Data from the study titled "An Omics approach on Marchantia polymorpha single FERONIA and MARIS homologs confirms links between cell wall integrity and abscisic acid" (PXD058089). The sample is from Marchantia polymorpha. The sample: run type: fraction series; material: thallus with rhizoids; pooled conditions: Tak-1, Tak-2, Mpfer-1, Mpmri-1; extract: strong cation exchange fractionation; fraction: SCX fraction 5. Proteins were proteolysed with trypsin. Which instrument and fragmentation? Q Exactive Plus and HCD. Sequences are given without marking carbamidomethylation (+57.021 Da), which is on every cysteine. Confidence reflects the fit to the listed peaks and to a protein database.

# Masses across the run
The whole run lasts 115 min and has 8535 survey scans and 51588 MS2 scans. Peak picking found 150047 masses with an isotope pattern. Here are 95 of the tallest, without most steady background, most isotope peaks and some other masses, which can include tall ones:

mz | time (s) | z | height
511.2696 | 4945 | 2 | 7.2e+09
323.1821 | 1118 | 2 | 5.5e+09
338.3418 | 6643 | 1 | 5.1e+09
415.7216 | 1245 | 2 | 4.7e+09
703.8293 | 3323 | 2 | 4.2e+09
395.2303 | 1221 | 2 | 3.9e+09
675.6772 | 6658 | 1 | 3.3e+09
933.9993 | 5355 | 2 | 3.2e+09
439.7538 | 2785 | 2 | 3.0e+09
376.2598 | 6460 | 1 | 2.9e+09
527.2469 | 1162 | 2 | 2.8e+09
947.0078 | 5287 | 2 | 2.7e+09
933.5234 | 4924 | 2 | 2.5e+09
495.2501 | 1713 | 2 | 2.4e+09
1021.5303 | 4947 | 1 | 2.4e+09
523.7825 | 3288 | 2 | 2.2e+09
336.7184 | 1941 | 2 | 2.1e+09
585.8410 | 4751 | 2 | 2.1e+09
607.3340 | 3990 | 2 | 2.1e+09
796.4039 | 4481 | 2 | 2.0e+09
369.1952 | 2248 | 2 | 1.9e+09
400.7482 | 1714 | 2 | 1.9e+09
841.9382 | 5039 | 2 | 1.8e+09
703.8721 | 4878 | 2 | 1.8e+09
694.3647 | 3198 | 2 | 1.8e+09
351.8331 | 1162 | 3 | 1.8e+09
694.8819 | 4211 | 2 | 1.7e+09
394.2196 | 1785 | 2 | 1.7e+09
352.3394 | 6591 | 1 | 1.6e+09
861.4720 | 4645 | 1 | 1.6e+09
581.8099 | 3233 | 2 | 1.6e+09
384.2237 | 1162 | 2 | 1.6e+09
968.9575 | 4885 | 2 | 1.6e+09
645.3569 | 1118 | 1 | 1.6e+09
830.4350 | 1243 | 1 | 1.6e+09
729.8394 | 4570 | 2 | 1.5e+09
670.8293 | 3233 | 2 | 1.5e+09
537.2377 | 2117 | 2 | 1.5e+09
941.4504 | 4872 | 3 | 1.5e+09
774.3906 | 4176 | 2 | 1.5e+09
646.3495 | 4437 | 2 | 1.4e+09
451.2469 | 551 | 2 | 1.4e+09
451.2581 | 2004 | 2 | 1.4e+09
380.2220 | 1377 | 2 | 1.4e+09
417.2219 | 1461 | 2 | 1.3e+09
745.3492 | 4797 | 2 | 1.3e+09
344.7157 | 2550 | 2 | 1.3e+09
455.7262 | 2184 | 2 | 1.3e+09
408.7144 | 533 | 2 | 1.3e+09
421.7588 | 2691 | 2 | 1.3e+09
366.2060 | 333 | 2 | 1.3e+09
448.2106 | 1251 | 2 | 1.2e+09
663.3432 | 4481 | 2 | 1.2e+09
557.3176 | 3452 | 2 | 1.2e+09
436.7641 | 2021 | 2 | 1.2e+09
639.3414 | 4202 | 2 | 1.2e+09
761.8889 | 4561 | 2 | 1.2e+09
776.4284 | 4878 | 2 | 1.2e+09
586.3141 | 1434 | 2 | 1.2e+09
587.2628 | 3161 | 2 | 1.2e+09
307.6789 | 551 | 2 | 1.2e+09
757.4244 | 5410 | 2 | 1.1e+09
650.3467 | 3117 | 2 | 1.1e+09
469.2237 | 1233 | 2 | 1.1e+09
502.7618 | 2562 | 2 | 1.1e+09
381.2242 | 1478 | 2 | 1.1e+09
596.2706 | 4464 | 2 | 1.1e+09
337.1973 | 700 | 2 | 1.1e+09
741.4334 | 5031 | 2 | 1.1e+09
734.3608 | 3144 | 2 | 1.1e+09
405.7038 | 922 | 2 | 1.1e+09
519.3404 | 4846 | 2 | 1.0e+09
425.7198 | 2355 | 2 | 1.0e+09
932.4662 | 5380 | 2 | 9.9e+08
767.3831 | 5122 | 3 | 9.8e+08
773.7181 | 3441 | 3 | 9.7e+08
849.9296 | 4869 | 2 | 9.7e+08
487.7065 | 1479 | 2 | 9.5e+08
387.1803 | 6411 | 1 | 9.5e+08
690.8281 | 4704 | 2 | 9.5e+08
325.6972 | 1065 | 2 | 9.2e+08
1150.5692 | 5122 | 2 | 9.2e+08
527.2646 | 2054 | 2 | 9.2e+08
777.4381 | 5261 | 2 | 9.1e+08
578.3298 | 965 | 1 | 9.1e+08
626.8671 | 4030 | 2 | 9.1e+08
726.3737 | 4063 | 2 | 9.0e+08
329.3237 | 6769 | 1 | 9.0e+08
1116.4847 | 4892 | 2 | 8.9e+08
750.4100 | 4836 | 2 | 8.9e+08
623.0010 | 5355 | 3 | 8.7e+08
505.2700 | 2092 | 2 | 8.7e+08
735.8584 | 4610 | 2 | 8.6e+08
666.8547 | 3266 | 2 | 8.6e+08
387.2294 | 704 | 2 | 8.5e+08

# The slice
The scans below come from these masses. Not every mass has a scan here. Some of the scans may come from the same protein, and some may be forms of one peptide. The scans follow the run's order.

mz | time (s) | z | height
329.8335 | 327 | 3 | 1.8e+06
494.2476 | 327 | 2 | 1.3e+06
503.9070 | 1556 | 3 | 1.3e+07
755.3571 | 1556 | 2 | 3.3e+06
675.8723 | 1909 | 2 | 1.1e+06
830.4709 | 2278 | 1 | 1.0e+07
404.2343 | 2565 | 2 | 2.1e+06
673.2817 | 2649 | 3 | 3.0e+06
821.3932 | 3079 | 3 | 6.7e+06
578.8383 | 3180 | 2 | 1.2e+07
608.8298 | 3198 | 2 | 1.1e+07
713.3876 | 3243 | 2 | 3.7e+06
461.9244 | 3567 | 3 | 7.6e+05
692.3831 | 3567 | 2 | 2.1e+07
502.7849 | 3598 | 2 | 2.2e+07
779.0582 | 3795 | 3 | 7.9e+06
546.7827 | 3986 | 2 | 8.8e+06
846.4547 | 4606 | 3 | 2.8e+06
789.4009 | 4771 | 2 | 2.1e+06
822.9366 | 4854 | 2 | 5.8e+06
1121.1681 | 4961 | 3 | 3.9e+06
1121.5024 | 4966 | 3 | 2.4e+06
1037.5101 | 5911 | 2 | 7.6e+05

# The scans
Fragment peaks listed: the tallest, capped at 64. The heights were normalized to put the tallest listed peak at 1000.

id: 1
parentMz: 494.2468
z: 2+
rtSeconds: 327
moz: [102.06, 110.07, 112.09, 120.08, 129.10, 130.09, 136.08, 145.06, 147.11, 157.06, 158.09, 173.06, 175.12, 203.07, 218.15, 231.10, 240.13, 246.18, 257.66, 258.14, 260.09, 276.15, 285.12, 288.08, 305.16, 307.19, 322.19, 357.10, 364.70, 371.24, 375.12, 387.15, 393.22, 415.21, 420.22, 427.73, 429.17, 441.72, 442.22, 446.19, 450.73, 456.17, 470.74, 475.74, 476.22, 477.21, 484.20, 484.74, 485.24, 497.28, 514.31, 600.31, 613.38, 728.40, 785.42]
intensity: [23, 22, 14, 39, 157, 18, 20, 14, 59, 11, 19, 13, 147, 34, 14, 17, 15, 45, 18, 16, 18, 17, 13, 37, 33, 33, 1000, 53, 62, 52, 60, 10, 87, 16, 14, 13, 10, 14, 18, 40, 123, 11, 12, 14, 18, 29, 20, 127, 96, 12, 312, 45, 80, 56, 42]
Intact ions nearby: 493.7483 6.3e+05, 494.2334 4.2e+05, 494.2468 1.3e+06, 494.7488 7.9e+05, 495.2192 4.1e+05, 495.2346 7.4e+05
Peptide candidates: {"SN(deam)GDVPNKR": 0.99}
Ion assignments: 514.31 [y4]; 175.12 [y1]; 450.73 [y8 2+]; 485.24 [p-H2O 2+]; 393.22 [y7 2+]; 613.38 [y5]; 364.70 [y6 2+]; 375.12 [b4]; 728.40 [y6]; 357.10 [b4-H2O]; 785.42 [y7]; 288.08 [int. N(deam)GD]; 203.07 [b2]; 307.19 [y5 2+]; 158.09 [y1-NH3]; 260.09 [b3]; 442.22 [y8-NH3 2+]; 257.66 [y4 2+]; 112.09 [Imm-R-NH3]; 441.72 [y8-H2O 2+]; 497.28 [y4-NH3]; 456.17 [b5-H2O]; 387.15 [int. N(deam)GDV]

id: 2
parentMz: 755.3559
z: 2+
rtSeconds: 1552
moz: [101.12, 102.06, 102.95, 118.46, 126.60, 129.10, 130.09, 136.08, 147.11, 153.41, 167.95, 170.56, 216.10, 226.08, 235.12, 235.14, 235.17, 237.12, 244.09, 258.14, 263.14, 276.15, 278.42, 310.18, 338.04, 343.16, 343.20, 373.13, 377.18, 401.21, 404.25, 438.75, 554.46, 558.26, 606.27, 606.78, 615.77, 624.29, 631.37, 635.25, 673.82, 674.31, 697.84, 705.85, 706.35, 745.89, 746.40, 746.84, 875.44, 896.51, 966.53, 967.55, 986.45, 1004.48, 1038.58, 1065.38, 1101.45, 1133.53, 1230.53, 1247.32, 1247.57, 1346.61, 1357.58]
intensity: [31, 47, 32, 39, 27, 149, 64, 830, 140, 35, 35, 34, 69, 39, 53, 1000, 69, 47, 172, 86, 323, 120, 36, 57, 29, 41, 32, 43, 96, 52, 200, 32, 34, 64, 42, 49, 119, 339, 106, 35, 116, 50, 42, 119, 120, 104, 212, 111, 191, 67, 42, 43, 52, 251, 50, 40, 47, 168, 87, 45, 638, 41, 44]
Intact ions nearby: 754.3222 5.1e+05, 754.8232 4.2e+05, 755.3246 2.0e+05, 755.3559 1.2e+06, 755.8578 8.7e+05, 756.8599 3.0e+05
Peptide candidates: {"YVNEEEDNIKEK": 0.99}
Ion assignments: 235.14 [a2]; 136.08 [Imm-Y]; 1247.57 [y10]; 624.29 [y10 2+]; 263.14 [b2]; 1004.48 [y8]; 746.40 [y6]; 404.25 [y3]; 875.44 [y7]; 244.09 [int. NE]; 1133.53 [y9]; 129.10 [y1-H2O]; 147.11 [y1]; 276.15 [y2]; 615.77 [y10-NH3 2+]; 673.82 [y11 2+]; 746.84 [p-NH3 2+]; 631.37 [y5]; 377.18 [b3]; 258.14 [y2-H2O]; 216.10 [int. NE-CO]; 558.26 [y9-H2O 2+]; 130.09 [y1-NH3]; 102.06 [Imm-E]; 373.13 [int. NEE]; 343.16 [int. VNE]; 226.08 [int. NE-H2O]

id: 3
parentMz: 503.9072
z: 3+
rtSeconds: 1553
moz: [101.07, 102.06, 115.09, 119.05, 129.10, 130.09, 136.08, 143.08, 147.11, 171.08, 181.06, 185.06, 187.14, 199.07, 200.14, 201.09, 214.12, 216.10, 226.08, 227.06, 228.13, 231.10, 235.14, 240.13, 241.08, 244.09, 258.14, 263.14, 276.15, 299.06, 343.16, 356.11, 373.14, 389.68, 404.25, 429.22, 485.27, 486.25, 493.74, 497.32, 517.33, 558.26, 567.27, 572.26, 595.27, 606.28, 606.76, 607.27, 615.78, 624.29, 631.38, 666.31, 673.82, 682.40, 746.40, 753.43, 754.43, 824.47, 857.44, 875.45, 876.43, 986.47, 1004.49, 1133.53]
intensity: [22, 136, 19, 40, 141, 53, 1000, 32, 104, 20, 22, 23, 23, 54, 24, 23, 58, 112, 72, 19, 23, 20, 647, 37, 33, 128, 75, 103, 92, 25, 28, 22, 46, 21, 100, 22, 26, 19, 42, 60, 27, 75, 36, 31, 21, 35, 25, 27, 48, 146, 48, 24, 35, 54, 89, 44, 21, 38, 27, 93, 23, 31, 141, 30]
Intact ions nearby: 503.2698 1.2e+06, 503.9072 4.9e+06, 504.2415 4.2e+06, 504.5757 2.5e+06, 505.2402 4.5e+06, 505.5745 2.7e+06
Same neutral mass as scan 2, at another charge and at about the same time. The peaks in common include that scan's y3, y5, y6, y7, y8, y9, y10 2+ and y11 2+.
Peptide candidates: {"YVNEEEDNIKEK": 0.99}
Ion assignments: 136.08 [Imm-Y]; 235.14 [a2]; 624.29 [y10 2+]; 129.10 [y1-H2O]; 1004.49 [y8]; 102.06 [Imm-E]; 244.09 [int. NE]; 216.10 [int. NE-CO]; 147.11 [y1]; 263.14 [b2]; 404.25 [y3]; 875.45 [y7]; 276.15 [y2]; 746.40 [y6]; 558.26 [y9-H2O 2+]; 258.14 [y2-H2O]; 226.08 [int. NE-H2O]; 214.12 [int. VN]; 130.09 [y1-NH3]; 631.38 [y5]; 615.78 [y10-NH3 2+]; 373.14 [int. NEE]; 493.74 [y8-H2O 2+]; 567.27 [y9 2+]; 673.82 [y11 2+]; 986.47 [y8-H2O]; 1133.53 [y9]; 343.16 [int. VNE]; 517.33 [y4]; 857.44 [y7-H2O]; 200.14 [int. NI-CO]; 228.13 [int. NI]; 429.22 [y7-H2O 2+]

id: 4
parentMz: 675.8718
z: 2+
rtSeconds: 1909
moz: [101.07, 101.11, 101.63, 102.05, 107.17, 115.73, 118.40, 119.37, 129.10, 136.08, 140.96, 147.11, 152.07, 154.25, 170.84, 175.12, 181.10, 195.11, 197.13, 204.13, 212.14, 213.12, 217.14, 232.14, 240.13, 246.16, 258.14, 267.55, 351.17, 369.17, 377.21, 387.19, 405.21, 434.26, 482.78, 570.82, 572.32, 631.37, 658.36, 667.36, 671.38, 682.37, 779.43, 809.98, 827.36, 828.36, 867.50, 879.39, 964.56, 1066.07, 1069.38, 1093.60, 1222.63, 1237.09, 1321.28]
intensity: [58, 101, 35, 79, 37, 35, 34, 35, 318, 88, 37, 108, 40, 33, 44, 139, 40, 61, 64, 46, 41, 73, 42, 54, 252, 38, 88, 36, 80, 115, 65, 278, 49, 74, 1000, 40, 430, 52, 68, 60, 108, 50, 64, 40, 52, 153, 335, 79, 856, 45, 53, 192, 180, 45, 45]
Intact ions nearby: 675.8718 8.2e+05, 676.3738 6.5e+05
Peptide candidates: {"KEEPPVVPQTAR": 0.99}
Ion assignments: 482.78 [y9 2+]; 964.56 [y9]; 572.32 [y5]; 867.50 [y8]; 387.19 [b3]; 240.13 [b2-H2O]; 1093.60 [y10]; 175.12 [y1]; 369.17 [b3-H2O]; 671.38 [y6]; 101.11 [a1]; 258.14 [b2]; 102.05 [Imm-E]; 434.26 [y8 2+]; 377.21 [y7-NH3 2+]; 197.13 [int. PV]; 779.43 [b7]; 195.11 [int. PP]; 667.36 [p-NH3 2+]; 101.07 [Imm-Q]; 246.16 [y2]

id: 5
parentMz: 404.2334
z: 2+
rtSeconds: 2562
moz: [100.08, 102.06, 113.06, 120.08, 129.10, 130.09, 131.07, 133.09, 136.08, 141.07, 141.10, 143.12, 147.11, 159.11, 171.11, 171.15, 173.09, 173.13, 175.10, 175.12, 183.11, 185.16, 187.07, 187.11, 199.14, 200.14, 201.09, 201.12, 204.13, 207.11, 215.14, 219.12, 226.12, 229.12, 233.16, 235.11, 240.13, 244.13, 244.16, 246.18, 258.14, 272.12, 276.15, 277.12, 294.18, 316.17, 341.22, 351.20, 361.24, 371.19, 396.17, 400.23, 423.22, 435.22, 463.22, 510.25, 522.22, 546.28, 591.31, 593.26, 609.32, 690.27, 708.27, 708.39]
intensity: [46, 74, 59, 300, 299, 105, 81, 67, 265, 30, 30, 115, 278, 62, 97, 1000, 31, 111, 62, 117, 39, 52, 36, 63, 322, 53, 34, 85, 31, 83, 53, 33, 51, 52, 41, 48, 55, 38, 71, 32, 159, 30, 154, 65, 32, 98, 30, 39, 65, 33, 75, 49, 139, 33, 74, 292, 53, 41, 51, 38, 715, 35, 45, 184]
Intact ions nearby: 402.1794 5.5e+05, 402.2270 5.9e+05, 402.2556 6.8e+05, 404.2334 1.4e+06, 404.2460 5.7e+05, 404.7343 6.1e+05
Peptide candidates: {"VVVSFEK": 0.99}
Ion assignments: 171.15 [a2]; 609.32 [y5]; 199.14 [b2]; 120.08 [Imm-F]; 129.10 [y1-H2O]; 510.25 [y4]; 147.11 [y1]; 708.39 [y6]; 258.14 [y2-H2O]; 276.15 [y2]; 423.22 [y3]; 130.09 [y1-NH3]; 207.11 [int. SF-CO]; 463.22 [int. VSFE]; 102.06 [Imm-E]; 277.12 [int. FE]; 187.11 [int. VS]; 159.11 [int. VS-CO]; 591.31 [y5-H2O]; 235.11 [int. SF]

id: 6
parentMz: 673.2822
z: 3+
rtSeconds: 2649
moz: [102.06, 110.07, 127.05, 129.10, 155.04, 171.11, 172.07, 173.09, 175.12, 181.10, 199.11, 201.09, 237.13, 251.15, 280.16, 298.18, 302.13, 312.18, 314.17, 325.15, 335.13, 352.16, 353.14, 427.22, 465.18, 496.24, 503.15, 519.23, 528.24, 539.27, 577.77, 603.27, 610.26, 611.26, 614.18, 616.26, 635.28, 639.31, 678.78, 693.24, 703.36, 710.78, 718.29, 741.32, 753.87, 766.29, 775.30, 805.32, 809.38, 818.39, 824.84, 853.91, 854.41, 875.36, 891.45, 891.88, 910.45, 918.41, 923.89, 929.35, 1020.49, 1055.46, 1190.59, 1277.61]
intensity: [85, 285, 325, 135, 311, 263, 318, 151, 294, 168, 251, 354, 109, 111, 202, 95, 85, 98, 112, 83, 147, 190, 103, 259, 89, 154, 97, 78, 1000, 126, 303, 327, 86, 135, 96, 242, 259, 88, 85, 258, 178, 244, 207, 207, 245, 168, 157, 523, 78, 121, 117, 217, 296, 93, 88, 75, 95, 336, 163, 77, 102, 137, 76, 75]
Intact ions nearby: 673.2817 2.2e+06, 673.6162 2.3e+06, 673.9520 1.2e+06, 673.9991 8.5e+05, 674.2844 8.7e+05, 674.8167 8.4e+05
Peptide candidates: unidentified

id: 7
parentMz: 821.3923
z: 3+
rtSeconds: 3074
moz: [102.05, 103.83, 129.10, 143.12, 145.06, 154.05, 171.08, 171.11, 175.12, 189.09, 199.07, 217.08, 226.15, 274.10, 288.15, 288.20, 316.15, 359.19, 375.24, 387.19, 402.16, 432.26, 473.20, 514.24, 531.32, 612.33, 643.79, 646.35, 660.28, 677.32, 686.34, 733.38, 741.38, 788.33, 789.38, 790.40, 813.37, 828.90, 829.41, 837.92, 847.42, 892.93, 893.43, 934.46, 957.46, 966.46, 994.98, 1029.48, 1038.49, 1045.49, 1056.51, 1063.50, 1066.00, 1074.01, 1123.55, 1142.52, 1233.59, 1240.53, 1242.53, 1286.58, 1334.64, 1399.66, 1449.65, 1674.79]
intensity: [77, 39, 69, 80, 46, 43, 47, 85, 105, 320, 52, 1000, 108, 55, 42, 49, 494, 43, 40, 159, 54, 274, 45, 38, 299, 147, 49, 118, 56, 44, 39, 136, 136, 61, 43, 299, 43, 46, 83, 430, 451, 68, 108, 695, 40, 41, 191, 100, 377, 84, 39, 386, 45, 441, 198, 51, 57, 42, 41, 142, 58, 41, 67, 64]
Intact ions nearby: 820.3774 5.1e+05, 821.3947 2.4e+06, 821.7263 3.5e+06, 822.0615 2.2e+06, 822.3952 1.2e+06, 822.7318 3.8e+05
Peptide candidates: {"SEVASGEQPKDTGIESGGSDVGSLR": 0.99}
Ion assignments: 217.08 [b2]; 934.46 [y10]; 316.15 [b3]; 847.42 [y9]; 1074.01 [y22 2+]; 837.92 [y17 2+]; 1063.50 [y11]; 1038.49 [y21 2+]; 189.09 [a2]; 531.32 [y5]; 790.40 [y8]; 432.26 [y4]; 1123.55 [y23 2+]; 994.98 [y20 2+]; 387.19 [b4]; 612.33 [int. PKDTGI]; 1286.58 [b13]; 733.38 [y7]; 646.35 [y6]; 893.43 [y18-NH3 2+]; 226.15 [int. PK]; 175.12 [y1]; 1029.48 [y21-H2O 2+]; 171.11 [int. VA]; 1045.49 [y11-H2O]; 829.41 [y9-H2O]; 143.12 [int. VA-CO]; 102.05 [Imm-E]; 892.93 [y18-H2O 2+]; 788.33 [b8]; 660.28 [b7]; 274.10 [int. SGE]; 402.16 [int. SGEQ]; 199.07 [b2-H2O]; 288.20 [y2]; 643.79 [b13 2+]; 145.06 [int. SG]; 359.19 [a4]; 789.38 [y16 2+]; 288.15 [a3]; 1399.66 [b14]; 966.46 [y19 2+]; 957.46 [y19-H2O 2+]; 375.24 [y3]

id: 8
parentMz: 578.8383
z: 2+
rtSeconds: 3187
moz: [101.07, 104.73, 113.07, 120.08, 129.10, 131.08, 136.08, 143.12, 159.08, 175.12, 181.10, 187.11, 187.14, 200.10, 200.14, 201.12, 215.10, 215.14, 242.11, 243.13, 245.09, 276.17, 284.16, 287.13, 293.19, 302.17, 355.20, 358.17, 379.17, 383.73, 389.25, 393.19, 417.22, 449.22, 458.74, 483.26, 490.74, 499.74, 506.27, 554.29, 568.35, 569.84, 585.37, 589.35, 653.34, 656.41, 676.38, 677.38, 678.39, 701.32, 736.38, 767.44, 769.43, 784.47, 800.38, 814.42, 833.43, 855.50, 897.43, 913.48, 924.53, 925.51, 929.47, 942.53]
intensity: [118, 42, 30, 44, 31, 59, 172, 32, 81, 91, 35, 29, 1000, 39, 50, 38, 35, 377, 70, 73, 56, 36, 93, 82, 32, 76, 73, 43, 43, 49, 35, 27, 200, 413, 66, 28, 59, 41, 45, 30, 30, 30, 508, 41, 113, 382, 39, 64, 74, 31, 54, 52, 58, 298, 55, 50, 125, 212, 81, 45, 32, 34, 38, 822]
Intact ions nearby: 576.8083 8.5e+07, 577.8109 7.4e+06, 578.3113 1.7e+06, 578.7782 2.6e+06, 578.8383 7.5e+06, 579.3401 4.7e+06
Peptide candidates: {"TLSAQAPVLTR": 0.99}
Ion assignments: 187.14 [a2]; 942.53 [y9]; 585.37 [y5]; 656.41 [y6]; 215.14 [b2]; 784.47 [y7]; 855.50 [y8]; 101.07 [Imm-Q]; 284.16 [b3-H2O]; 175.12 [y1]; 287.13 [int. SAQ]; 302.17 [b3]; 355.20 [b4-H2O]; 767.44 [y7-NH3]; 383.73 [y7-H2O 2+]; 358.17 [int. SAQA]; 200.10 [int. AQ]; 201.12 [int. LS]; 276.17 [y2]; 389.25 [y3]; 925.51 [y9-NH3]; 293.19 [y5 2+]; 924.53 [y9-H2O]; 569.84 [p-H2O 2+]; 554.29 [b6-H2O]; 483.26 [b5-H2O]
Probable second peptide in the scan: ASTPM(ox)FLM(ox)AR (2+, m/z 578.78): 159.08 [b2]; 393.19 [y3]; 506.27 [y4]; 653.34 [y5]; 800.38 [y6]; 897.43 [y7]

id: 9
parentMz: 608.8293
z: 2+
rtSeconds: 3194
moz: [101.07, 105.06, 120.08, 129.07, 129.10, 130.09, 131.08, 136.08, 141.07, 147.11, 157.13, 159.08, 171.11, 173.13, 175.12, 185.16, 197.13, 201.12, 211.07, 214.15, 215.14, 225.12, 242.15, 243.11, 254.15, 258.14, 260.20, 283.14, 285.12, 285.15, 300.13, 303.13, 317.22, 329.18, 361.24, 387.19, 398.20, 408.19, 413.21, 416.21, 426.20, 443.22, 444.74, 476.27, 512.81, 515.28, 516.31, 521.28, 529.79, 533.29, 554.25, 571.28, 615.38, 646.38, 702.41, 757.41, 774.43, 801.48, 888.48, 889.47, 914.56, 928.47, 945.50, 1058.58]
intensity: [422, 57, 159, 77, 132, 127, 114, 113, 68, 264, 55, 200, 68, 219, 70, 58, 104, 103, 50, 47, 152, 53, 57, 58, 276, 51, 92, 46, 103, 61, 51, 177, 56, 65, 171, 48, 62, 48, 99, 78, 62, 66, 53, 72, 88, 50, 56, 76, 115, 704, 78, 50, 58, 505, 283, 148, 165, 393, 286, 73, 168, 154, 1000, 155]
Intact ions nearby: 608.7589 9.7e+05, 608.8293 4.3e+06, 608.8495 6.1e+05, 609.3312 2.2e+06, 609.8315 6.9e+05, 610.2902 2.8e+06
Peptide candidates: {"ASLGNQIGDTIK": 0.99}
Ion assignments: 945.50 [y9]; 533.29 [y5]; 646.38 [y6]; 101.07 [Imm-Q]; 888.48 [y8]; 254.15 [b3-H2O]; 147.11 [y1]; 173.13 [int. SL-CO]; 159.08 [b2]; 361.24 [y3]; 774.43 [y7]; 1058.58 [y10]; 928.47 [y9-NH3]; 215.14 [int. TI]; 757.41 [y7-NH3]; 129.10 [y1-H2O]; 130.09 [y1-NH3]; 529.79 [y10 2+]; 131.08 [a2]; 197.13 [int. TI-H2O]; 201.12 [int. SL]; 413.21 [int. LGNQ]; 260.20 [y2]; 554.25 [b6-NH3]; 521.28 [y10-NH3 2+]; 476.27 [y4]; 171.11 [int. LG]; 141.07 [b2-H2O]; 443.22 [b5]; 329.18 [b4]; 426.20 [b5-NH3]; 285.15 [int. LGN]; 243.11 [int. NQ]; 242.15 [int. QI]; 444.74 [y8 2+]; 258.14 [int. SLG]; 300.13 [int. GNQ]; 515.28 [y5-H2O]; 571.28 [b6]; 387.19 [int. IGDT]; 214.15 [int. QI-CO]

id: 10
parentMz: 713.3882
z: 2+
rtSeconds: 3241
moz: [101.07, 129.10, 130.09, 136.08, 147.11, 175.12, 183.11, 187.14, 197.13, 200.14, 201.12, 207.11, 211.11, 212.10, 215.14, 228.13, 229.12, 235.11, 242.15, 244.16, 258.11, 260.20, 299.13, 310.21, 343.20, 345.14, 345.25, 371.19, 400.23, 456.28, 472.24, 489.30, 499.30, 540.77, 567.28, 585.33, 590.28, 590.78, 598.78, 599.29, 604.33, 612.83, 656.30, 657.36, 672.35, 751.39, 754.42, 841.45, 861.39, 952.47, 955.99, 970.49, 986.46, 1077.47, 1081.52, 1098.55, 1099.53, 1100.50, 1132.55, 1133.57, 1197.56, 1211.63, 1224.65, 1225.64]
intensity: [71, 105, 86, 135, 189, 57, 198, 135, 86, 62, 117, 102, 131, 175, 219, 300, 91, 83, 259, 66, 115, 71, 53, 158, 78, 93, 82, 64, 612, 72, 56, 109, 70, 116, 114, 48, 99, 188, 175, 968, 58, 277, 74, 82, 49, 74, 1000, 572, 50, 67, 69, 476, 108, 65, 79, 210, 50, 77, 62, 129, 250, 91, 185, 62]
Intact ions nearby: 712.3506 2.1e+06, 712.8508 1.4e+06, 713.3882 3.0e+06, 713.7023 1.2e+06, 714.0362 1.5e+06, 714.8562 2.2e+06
Peptide candidates: {"LTLQESPGTVPAGR": 0.99}
Ion assignments: 754.42 [y8]; 400.23 [y4]; 841.45 [y9]; 970.49 [y10]; 242.15 [int. LQ]; 215.14 [b2]; 1098.55 [y11]; 183.11 [int. TV-H2O]; 310.21 [b3-H2O]; 187.14 [a2]; 201.12 [int. TV]; 540.77 [y11-H2O 2+]; 258.11 [int. QE]; 345.14 [int. QES]; 1211.63 [y12]; 197.13 [b2-H2O]; 657.36 [y7]; 1081.52 [y11-NH3]; 343.20 [int. TLQ]; 456.28 [b4]; 101.07 [Imm-Q]; 499.30 [y5]; 371.19 [int. LQE]; 175.12 [y1]; 472.24 [int. TLQE]; 672.35 [b6]; 585.33 [b5]

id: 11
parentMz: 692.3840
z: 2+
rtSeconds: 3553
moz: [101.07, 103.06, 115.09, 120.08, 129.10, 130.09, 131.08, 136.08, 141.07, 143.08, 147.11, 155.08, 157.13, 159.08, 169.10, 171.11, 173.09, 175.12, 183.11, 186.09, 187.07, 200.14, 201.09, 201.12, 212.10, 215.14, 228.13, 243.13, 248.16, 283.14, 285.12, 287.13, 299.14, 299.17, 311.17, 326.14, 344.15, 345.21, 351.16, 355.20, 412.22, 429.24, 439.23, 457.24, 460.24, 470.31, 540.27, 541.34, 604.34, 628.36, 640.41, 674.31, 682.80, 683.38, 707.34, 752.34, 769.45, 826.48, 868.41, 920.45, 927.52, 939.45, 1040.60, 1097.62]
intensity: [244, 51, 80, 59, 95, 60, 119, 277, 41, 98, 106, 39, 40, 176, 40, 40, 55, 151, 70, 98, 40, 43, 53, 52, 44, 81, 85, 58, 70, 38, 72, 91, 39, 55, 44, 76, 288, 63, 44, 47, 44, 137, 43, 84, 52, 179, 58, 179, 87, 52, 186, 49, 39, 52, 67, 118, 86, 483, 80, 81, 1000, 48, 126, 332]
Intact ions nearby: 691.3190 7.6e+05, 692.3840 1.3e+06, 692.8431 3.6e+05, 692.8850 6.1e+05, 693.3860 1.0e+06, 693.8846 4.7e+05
Peptide candidates: {"SAQGITGEVAPVVR": 0.99}
Ion assignments: 927.52 [y9]; 826.48 [y8]; 1097.62 [y11]; 344.15 [b4]; 101.07 [Imm-Q]; 640.41 [y6]; 470.31 [y4]; 541.34 [y5]; 159.08 [b2]; 175.12 [y1]; 429.24 [a5]; 1040.60 [y10]; 131.08 [a2]; 186.09 [int. QG]; 287.13 [b3]; 604.34 [y12-H2O 2+]; 769.45 [y7]; 457.24 [b5]; 215.14 [int. IT]; 326.14 [b4-H2O]; 540.27 [b6-H2O]; 299.17 [int. QGI]; 683.38 [p-H2O 2+]; 439.23 [b5-H2O]; 141.07 [b2-H2O]; 169.10 [int. AP]; 187.07 [int. GE]; 171.11 [int. GI]

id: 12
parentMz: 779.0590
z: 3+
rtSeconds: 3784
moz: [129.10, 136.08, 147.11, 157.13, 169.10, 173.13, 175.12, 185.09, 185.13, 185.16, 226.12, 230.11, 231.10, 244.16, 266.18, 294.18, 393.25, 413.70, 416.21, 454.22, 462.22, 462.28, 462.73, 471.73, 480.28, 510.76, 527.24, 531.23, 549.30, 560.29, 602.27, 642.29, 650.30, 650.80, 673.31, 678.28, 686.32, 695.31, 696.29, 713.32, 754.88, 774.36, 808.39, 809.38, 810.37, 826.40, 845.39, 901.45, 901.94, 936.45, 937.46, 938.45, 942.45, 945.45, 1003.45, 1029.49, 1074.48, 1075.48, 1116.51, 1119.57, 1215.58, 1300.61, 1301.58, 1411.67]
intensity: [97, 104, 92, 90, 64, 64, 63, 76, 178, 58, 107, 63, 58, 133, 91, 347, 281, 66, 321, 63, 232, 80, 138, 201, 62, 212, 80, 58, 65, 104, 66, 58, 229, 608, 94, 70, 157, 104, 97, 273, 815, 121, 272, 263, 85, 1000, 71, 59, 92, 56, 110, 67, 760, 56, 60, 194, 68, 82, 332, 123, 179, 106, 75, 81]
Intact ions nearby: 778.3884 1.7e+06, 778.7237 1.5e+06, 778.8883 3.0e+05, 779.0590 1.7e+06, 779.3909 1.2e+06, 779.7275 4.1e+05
Peptide candidates: {"QSSHSSVIPPVVSSPATAADGPDK selected as M+1": 0.99}
Ion assignments: 826.40 [b8]; 754.88 [y16 2+]; 942.45 [y10]; 294.18 [int. PPV]; 1116.51 [y12]; 416.21 [y4]; 393.25 [int. PPVV]; 713.32 [b7]; 808.39 [b8-H2O]; 510.76 [b10 2+]; 471.73 [y10 2+]; 1029.49 [y11]; 1215.58 [y13]; 1119.57 [b11]; 774.36 [y8]; 695.31 [b7-H2O]; 560.29 [b11 2+]; 696.29 [b7-NH3]; 129.10 [y1-H2O]; 673.31 [y7]; 147.11 [y1]; 185.09 [int. SP]; 845.39 [y9]; 602.27 [y6]; 413.70 [b8 2+]; 169.10 [int. PA]; 480.28 [int. PPVVS]

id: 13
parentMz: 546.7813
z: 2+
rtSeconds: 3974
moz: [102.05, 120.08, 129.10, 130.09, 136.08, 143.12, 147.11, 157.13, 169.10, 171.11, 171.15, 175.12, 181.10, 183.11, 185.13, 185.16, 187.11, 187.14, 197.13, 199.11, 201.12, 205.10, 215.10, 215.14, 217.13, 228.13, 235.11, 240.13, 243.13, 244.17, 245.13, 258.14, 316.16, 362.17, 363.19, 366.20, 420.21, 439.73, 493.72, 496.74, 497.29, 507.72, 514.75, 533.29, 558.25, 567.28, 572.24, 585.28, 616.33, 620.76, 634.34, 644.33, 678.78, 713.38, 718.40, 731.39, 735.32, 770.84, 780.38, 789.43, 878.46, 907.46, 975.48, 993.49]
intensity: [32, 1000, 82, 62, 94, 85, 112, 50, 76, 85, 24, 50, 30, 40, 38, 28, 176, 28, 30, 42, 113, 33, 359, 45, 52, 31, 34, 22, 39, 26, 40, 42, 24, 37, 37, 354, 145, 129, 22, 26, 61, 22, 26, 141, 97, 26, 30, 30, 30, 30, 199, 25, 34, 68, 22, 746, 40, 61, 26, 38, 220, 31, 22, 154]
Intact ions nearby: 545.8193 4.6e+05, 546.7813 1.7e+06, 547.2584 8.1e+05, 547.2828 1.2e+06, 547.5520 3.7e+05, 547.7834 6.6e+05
Peptide candidates: {"VDFPTLGSEK": 0.99}
Ion assignments: 120.08 [Imm-F]; 731.39 [y7]; 215.10 [b2]; 366.20 [y7 2+]; 878.46 [y8]; 634.34 [y6]; 187.11 [a2]; 993.49 [y9]; 420.21 [y4]; 533.29 [y5]; 439.73 [y8 2+]; 147.11 [y1]; 143.12 [int. LG-CO]; 171.11 [int. LG]; 129.10 [y1-H2O]; 713.38 [y7-H2O]; 130.09 [y1-NH3]; 217.13 [int. FP-CO]; 258.14 [y2-H2O]; 199.11 [int. PT]; 245.13 [int. FP]; 362.17 [b3]; 363.19 [y3]; 102.05 [Imm-E]; 585.28 [int. PTLGSE]; 616.33 [y6-H2O]; 181.10 [int. PT-H2O]; 975.48 [y9-H2O]

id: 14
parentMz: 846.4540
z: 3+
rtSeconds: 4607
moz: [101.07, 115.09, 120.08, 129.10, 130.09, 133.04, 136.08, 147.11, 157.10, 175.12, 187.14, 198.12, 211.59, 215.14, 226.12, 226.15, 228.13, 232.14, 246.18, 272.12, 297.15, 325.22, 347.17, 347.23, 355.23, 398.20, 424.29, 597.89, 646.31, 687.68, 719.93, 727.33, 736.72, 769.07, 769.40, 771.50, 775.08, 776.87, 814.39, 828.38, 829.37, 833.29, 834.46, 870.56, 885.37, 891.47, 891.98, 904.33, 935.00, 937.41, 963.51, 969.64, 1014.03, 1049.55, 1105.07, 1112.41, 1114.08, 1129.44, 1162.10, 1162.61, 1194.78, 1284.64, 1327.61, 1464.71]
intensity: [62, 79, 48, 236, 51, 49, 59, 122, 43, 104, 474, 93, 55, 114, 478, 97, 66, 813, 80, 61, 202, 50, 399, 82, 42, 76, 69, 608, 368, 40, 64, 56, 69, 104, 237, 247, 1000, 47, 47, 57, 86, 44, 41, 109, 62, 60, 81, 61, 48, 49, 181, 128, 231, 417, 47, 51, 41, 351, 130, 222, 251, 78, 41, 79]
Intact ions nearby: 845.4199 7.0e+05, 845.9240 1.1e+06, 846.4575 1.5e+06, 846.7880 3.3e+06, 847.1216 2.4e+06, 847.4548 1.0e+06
Peptide candidates: {"TIPQATGSNGGDEDPKVVPLTITVK": 0.99}
Ion assignments: 775.08 [y23 3+]; 597.89 [y11 2+]; 187.14 [a2]; 1049.55 [y21 2+]; 1194.78 [y11]; 771.50 [y7]; 129.10 [y1-H2O]; 1014.03 [y20 2+]; 1162.61 [y23 2+ isotope]; 297.15 [int. PQA]; 963.51 [y19 2+]; 1162.10 [y23 2+]; 969.64 [y9]; 147.11 [y1]; 215.14 [b2]; 870.56 [y8]; 347.23 [y3]; 246.18 [y2]; 398.20 [int. PQAT]; 424.29 [int. PKVV]; 719.93 [y13 2+]; 101.07 [Imm-Q]; 130.09 [y1-NH3]; 325.22 [int. PKV]; 935.00 [y18 2+]; 1105.07 [y22-NH3 2+]; 834.46 [y16 2+]

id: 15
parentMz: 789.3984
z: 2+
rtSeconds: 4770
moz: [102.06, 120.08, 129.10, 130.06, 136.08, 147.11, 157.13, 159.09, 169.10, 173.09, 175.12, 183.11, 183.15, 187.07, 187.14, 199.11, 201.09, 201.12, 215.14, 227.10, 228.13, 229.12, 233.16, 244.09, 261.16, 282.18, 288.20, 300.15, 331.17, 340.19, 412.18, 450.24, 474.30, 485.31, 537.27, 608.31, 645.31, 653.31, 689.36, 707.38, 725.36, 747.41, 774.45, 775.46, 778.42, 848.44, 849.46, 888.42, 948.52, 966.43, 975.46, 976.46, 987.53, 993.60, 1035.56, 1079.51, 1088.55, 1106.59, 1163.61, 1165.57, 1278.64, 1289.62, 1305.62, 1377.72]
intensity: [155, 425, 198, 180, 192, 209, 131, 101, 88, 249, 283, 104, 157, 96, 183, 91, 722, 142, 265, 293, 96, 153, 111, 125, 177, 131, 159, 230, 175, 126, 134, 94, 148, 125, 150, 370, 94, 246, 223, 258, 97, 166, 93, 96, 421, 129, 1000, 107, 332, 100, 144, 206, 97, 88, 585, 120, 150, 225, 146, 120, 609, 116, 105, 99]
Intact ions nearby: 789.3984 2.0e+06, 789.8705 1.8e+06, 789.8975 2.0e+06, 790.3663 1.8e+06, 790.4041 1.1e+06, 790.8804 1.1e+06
Peptide candidates: {"AEVN(deam)GASVAAVASGFAR": 0.99}
Ion assignments: 849.46 [y9]; 201.09 [b2]; 1278.64 [y14]; 1035.56 [y11]; 120.08 [Imm-F]; 778.42 [y8]; 608.31 [y6]; 948.52 [y10]; 175.12 [y1]; 707.38 [y7]; 173.09 [a2]; 300.15 [b3]; 1106.59 [y12]; 689.36 [y15 2+]; 102.06 [Imm-E]; 229.12 [int. EV]; 537.27 [y5]; 1163.61 [y13]; 201.12 [int. EV-CO]; 450.24 [y4]

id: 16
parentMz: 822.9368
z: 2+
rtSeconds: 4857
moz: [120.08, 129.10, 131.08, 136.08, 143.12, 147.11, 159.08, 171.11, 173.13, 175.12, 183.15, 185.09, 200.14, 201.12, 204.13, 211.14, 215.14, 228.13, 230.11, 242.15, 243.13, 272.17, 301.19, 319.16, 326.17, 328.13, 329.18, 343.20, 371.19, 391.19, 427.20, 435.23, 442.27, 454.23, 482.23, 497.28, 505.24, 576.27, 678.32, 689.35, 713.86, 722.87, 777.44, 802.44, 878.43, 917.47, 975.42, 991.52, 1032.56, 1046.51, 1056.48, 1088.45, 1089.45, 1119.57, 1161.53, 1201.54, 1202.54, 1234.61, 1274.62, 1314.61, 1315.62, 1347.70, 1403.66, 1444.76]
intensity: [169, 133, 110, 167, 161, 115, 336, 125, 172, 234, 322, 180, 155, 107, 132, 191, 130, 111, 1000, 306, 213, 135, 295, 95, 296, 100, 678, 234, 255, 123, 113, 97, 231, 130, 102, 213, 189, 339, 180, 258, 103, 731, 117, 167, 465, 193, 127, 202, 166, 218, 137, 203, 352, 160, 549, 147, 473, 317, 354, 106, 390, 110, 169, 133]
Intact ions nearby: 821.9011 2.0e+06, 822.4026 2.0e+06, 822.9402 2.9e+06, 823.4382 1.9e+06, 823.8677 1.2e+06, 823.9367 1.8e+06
Peptide candidates: {"SLPLDQLTVNEYPR": 0.99}
Ion assignments: 722.87 [y12 2+]; 878.43 [y7]; 1234.61 [y10]; 326.17 [int. PLD]; 343.20 [int. QLT]; 175.12 [y1]; 442.27 [int. QLTV]; 991.52 [y8]; 678.32 [y5]; 173.13 [a2]; 136.08 [Imm-Y]; 1119.57 [y9]; 272.17 [y2]; 454.23 [int. PLDQ]; 201.12 [b2]; 713.86 [y12-H2O 2+]; 435.23 [y3]

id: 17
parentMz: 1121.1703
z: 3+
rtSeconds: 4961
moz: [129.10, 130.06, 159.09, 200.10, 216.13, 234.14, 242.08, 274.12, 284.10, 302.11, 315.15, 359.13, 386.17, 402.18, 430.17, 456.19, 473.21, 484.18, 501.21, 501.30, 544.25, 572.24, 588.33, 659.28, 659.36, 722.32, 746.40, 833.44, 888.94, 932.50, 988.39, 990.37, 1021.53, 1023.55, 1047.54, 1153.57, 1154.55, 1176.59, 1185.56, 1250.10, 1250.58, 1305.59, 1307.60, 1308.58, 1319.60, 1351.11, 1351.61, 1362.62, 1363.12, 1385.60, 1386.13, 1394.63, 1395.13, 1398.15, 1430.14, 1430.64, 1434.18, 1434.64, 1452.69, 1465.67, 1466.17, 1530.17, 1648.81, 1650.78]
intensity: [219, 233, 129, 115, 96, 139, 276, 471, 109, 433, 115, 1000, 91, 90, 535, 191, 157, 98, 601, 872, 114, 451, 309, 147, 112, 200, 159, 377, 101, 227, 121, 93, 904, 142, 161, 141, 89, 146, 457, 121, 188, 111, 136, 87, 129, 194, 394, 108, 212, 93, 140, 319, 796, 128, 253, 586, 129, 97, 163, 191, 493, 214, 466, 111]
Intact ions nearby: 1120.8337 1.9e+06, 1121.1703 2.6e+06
Peptide candidates: {"DWGAAASSDEPM(ox)DFSKPVFEEDVSSASPGLSK selected as M+2": 0.95}
Ion assignments: 359.13 [b3]; 501.30 [y5]; 1395.13 [y26 2+ isotope]; 501.21 [b5]; 1430.64 [y27 2+ isotope]; 430.17 [b4]; 1466.17 [y28 2+ isotope]; 274.12 [a2]; 1648.81 [y16]; 1185.56 [y22 2+]; 572.24 [b6]; 302.11 [b2]; 1351.61 [y25 2+ isotope]; 833.44 [y9]; 1394.63 [y26 2+]; 588.33 [y6]; 1430.14 [y27 2+]; 932.50 [y10]; 129.10 [y1-H2O]; 1363.12 [y26-CH4SO 2+ isotope]; 722.32 [int. PM(ox)DFSK]; 1351.11 [y25 2+]; 1465.67 [y28 2+]; 1452.69 [y14]; 1047.54 [y11]; 746.40 [y8]; 473.21 [a5]; 659.28 [b7]; 1176.59 [y12]; 1386.13 [y26-NH3 2+]; 234.14 [y2]; 1307.60 [y24 2+]; 159.09 [Imm-W]; 1398.15 [y27-CH4SO 2+]; 1250.10 [y23 2+]; 200.10 [int. GAA]; 544.25 [a6]; 1305.59 [y13]; 284.10 [b2-H2O]; 1362.62 [y26-CH4SO 2+]; 888.94 [y17 2+]; 216.13 [y2-H2O]; 990.37 [b10]; 402.18 [a4]

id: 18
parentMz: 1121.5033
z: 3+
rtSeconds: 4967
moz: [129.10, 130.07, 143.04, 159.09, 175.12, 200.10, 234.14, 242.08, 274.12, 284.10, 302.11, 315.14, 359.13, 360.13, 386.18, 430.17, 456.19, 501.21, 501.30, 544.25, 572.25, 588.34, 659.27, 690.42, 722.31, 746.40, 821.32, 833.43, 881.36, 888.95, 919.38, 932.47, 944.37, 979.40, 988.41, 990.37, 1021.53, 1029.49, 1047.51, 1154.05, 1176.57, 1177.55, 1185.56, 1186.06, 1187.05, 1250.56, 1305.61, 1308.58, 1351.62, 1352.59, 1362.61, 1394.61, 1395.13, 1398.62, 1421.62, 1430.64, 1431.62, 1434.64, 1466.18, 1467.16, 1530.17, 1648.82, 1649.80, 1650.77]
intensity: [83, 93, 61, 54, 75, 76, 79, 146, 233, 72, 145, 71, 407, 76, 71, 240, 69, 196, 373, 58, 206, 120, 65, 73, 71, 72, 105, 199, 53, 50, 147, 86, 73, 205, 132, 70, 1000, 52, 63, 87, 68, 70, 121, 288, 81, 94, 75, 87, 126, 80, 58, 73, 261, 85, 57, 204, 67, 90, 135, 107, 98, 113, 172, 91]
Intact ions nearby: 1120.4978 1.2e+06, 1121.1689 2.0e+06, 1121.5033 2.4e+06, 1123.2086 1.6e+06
Peptide candidates: {"DWGAAASSDEPM(ox)DFSKPVFEEDVSSASPGLSK selected as M+3": 0.95}
Ion assignments: 359.13 [b3]; 501.30 [y5]; 1186.06 [y22 2+ isotope]; 430.17 [b4]; 274.12 [a2]; 572.25 [b6]; 833.43 [y9]; 501.21 [b5]; 302.11 [b2]; 1185.56 [y22 2+]; 588.34 [y6]; 932.47 [y18 2+]; 129.10 [y1-H2O]; 234.14 [y2]; 200.10 [int. GAA]; 1305.61 [y13]; 1394.61 [y26 2+]; 746.40 [y8]; 284.10 [b2-H2O]; 315.14 [int. WGA]; 722.31 [int. PM(ox)DFSK]; 990.37 [b10]; 1176.57 [y12]; 659.27 [b7]; 544.25 [a6]; 1421.62 [y27-NH3 2+]; 159.09 [Imm-W]; 888.95 [y17 2+]

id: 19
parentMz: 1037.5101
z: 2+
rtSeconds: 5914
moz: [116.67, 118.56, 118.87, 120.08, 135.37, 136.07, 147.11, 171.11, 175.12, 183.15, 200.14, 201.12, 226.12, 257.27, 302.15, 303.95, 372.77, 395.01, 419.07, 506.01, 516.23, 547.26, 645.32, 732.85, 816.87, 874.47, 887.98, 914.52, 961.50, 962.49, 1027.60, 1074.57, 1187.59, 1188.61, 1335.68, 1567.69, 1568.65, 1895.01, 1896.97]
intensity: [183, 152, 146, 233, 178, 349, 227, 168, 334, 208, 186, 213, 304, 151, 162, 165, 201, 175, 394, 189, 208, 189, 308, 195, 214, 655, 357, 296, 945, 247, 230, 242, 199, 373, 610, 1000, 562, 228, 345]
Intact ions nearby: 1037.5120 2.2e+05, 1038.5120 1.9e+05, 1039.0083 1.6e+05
Peptide candidates: unassigned

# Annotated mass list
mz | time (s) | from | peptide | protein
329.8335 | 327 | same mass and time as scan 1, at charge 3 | SN(deam)GDVPNKR | BAT2 N-terminal domain-containing protein (A0A176WN51)
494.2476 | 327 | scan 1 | SN(deam)GDVPNKR | BAT2 N-terminal domain-containing protein (A0A176WN51)
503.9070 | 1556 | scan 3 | YVNEEEDNIKEK | STAS domain-containing protein (A0A176WQT0)
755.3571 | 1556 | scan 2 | YVNEEEDNIKEK | STAS domain-containing protein (A0A176WQT0)
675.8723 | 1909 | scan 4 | KEEPPVVPQTAR | BAT2 N-terminal domain-containing protein (A0A176WN51)
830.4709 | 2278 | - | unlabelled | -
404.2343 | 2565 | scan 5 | VVVSFEK | Fe2OG dioxygenase domain-containing protein (A0AAF6BFL5)
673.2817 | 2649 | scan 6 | unlabelled | -
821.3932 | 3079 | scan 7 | SEVASGEQPKDTGIESGGSDVGSLR | BAT2 N-terminal domain-containing protein (A0A176WN51)
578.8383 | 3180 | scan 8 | TLSAQAPVLTR | BAT2 N-terminal domain-containing protein (A0A176WN51)
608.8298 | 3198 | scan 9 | ASLGNQIGDTIK | STAS domain-containing protein (A0A176WQT0)
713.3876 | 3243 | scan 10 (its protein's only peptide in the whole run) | LTLQESPGTVPAGR | DNA replication licensing factor MCM2 (A0A176WKB4) (rests on one peptide)
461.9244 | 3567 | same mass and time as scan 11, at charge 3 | SAQGITGEVAPVVR | BAT2 N-terminal domain-containing protein (A0A176WN51)
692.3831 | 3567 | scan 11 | SAQGITGEVAPVVR | BAT2 N-terminal domain-containing protein (A0A176WN51)
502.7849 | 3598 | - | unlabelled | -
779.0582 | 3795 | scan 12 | QSSHSSVIPPVVSSPATAADGPDK selected as M+1 | BAT2 N-terminal domain-containing protein (A0A176WN51)
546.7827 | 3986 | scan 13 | VDFPTLGSEK | BAT2 N-terminal domain-containing protein (A0A176WN51)
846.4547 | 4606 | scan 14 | TIPQATGSNGGDEDPKVVPLTITVK | BAT2 N-terminal domain-containing protein (A0A176WN51)
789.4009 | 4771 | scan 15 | AEVN(deam)GASVAAVASGFAR | Fe2OG dioxygenase domain-containing protein (A0AAF6BFL5)
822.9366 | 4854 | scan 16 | SLPLDQLTVNEYPR | Fe2OG dioxygenase domain-containing protein (A0AAF6BFL5)
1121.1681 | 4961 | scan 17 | DWGAAASSDEPM(ox)DFSKPVFEEDVSSASPGLSK selected as M+2 | BAT2 N-terminal domain-containing protein (A0A176WN51)
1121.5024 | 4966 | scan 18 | DWGAAASSDEPM(ox)DFSKPVFEEDVSSASPGLSK selected as M+3 | BAT2 N-terminal domain-containing protein (A0A176WN51)
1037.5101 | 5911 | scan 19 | unlabelled | -

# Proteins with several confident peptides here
- Scans 1, 4, 7, 8, 11, 12, 13, 14, 17 and 18: 9 peptides of BAT2 N-terminal domain-containing protein (AXG93_1487s1160, A0A176WN51). These scans cover residues 169-179, 222-231, 603-634, 947-970, 1326-1350, 1359-1392, 1458-1469 and 1759-1772 of its 2053 residues.
- Scans 2, 3 and 9: 2 peptides of STAS domain-containing protein (AXG93_3791s1000, A0A176WQT0). These scans cover residues 51-62 and 570-581 of its 679 residues.
- Scans 5, 15 and 16: 3 peptides of Fe2OG dioxygenase domain-containing protein (Mp_5g06530, A0AAF6BFL5). These scans cover residues 68-74, 208-221 and 696-712 of its 763 residues.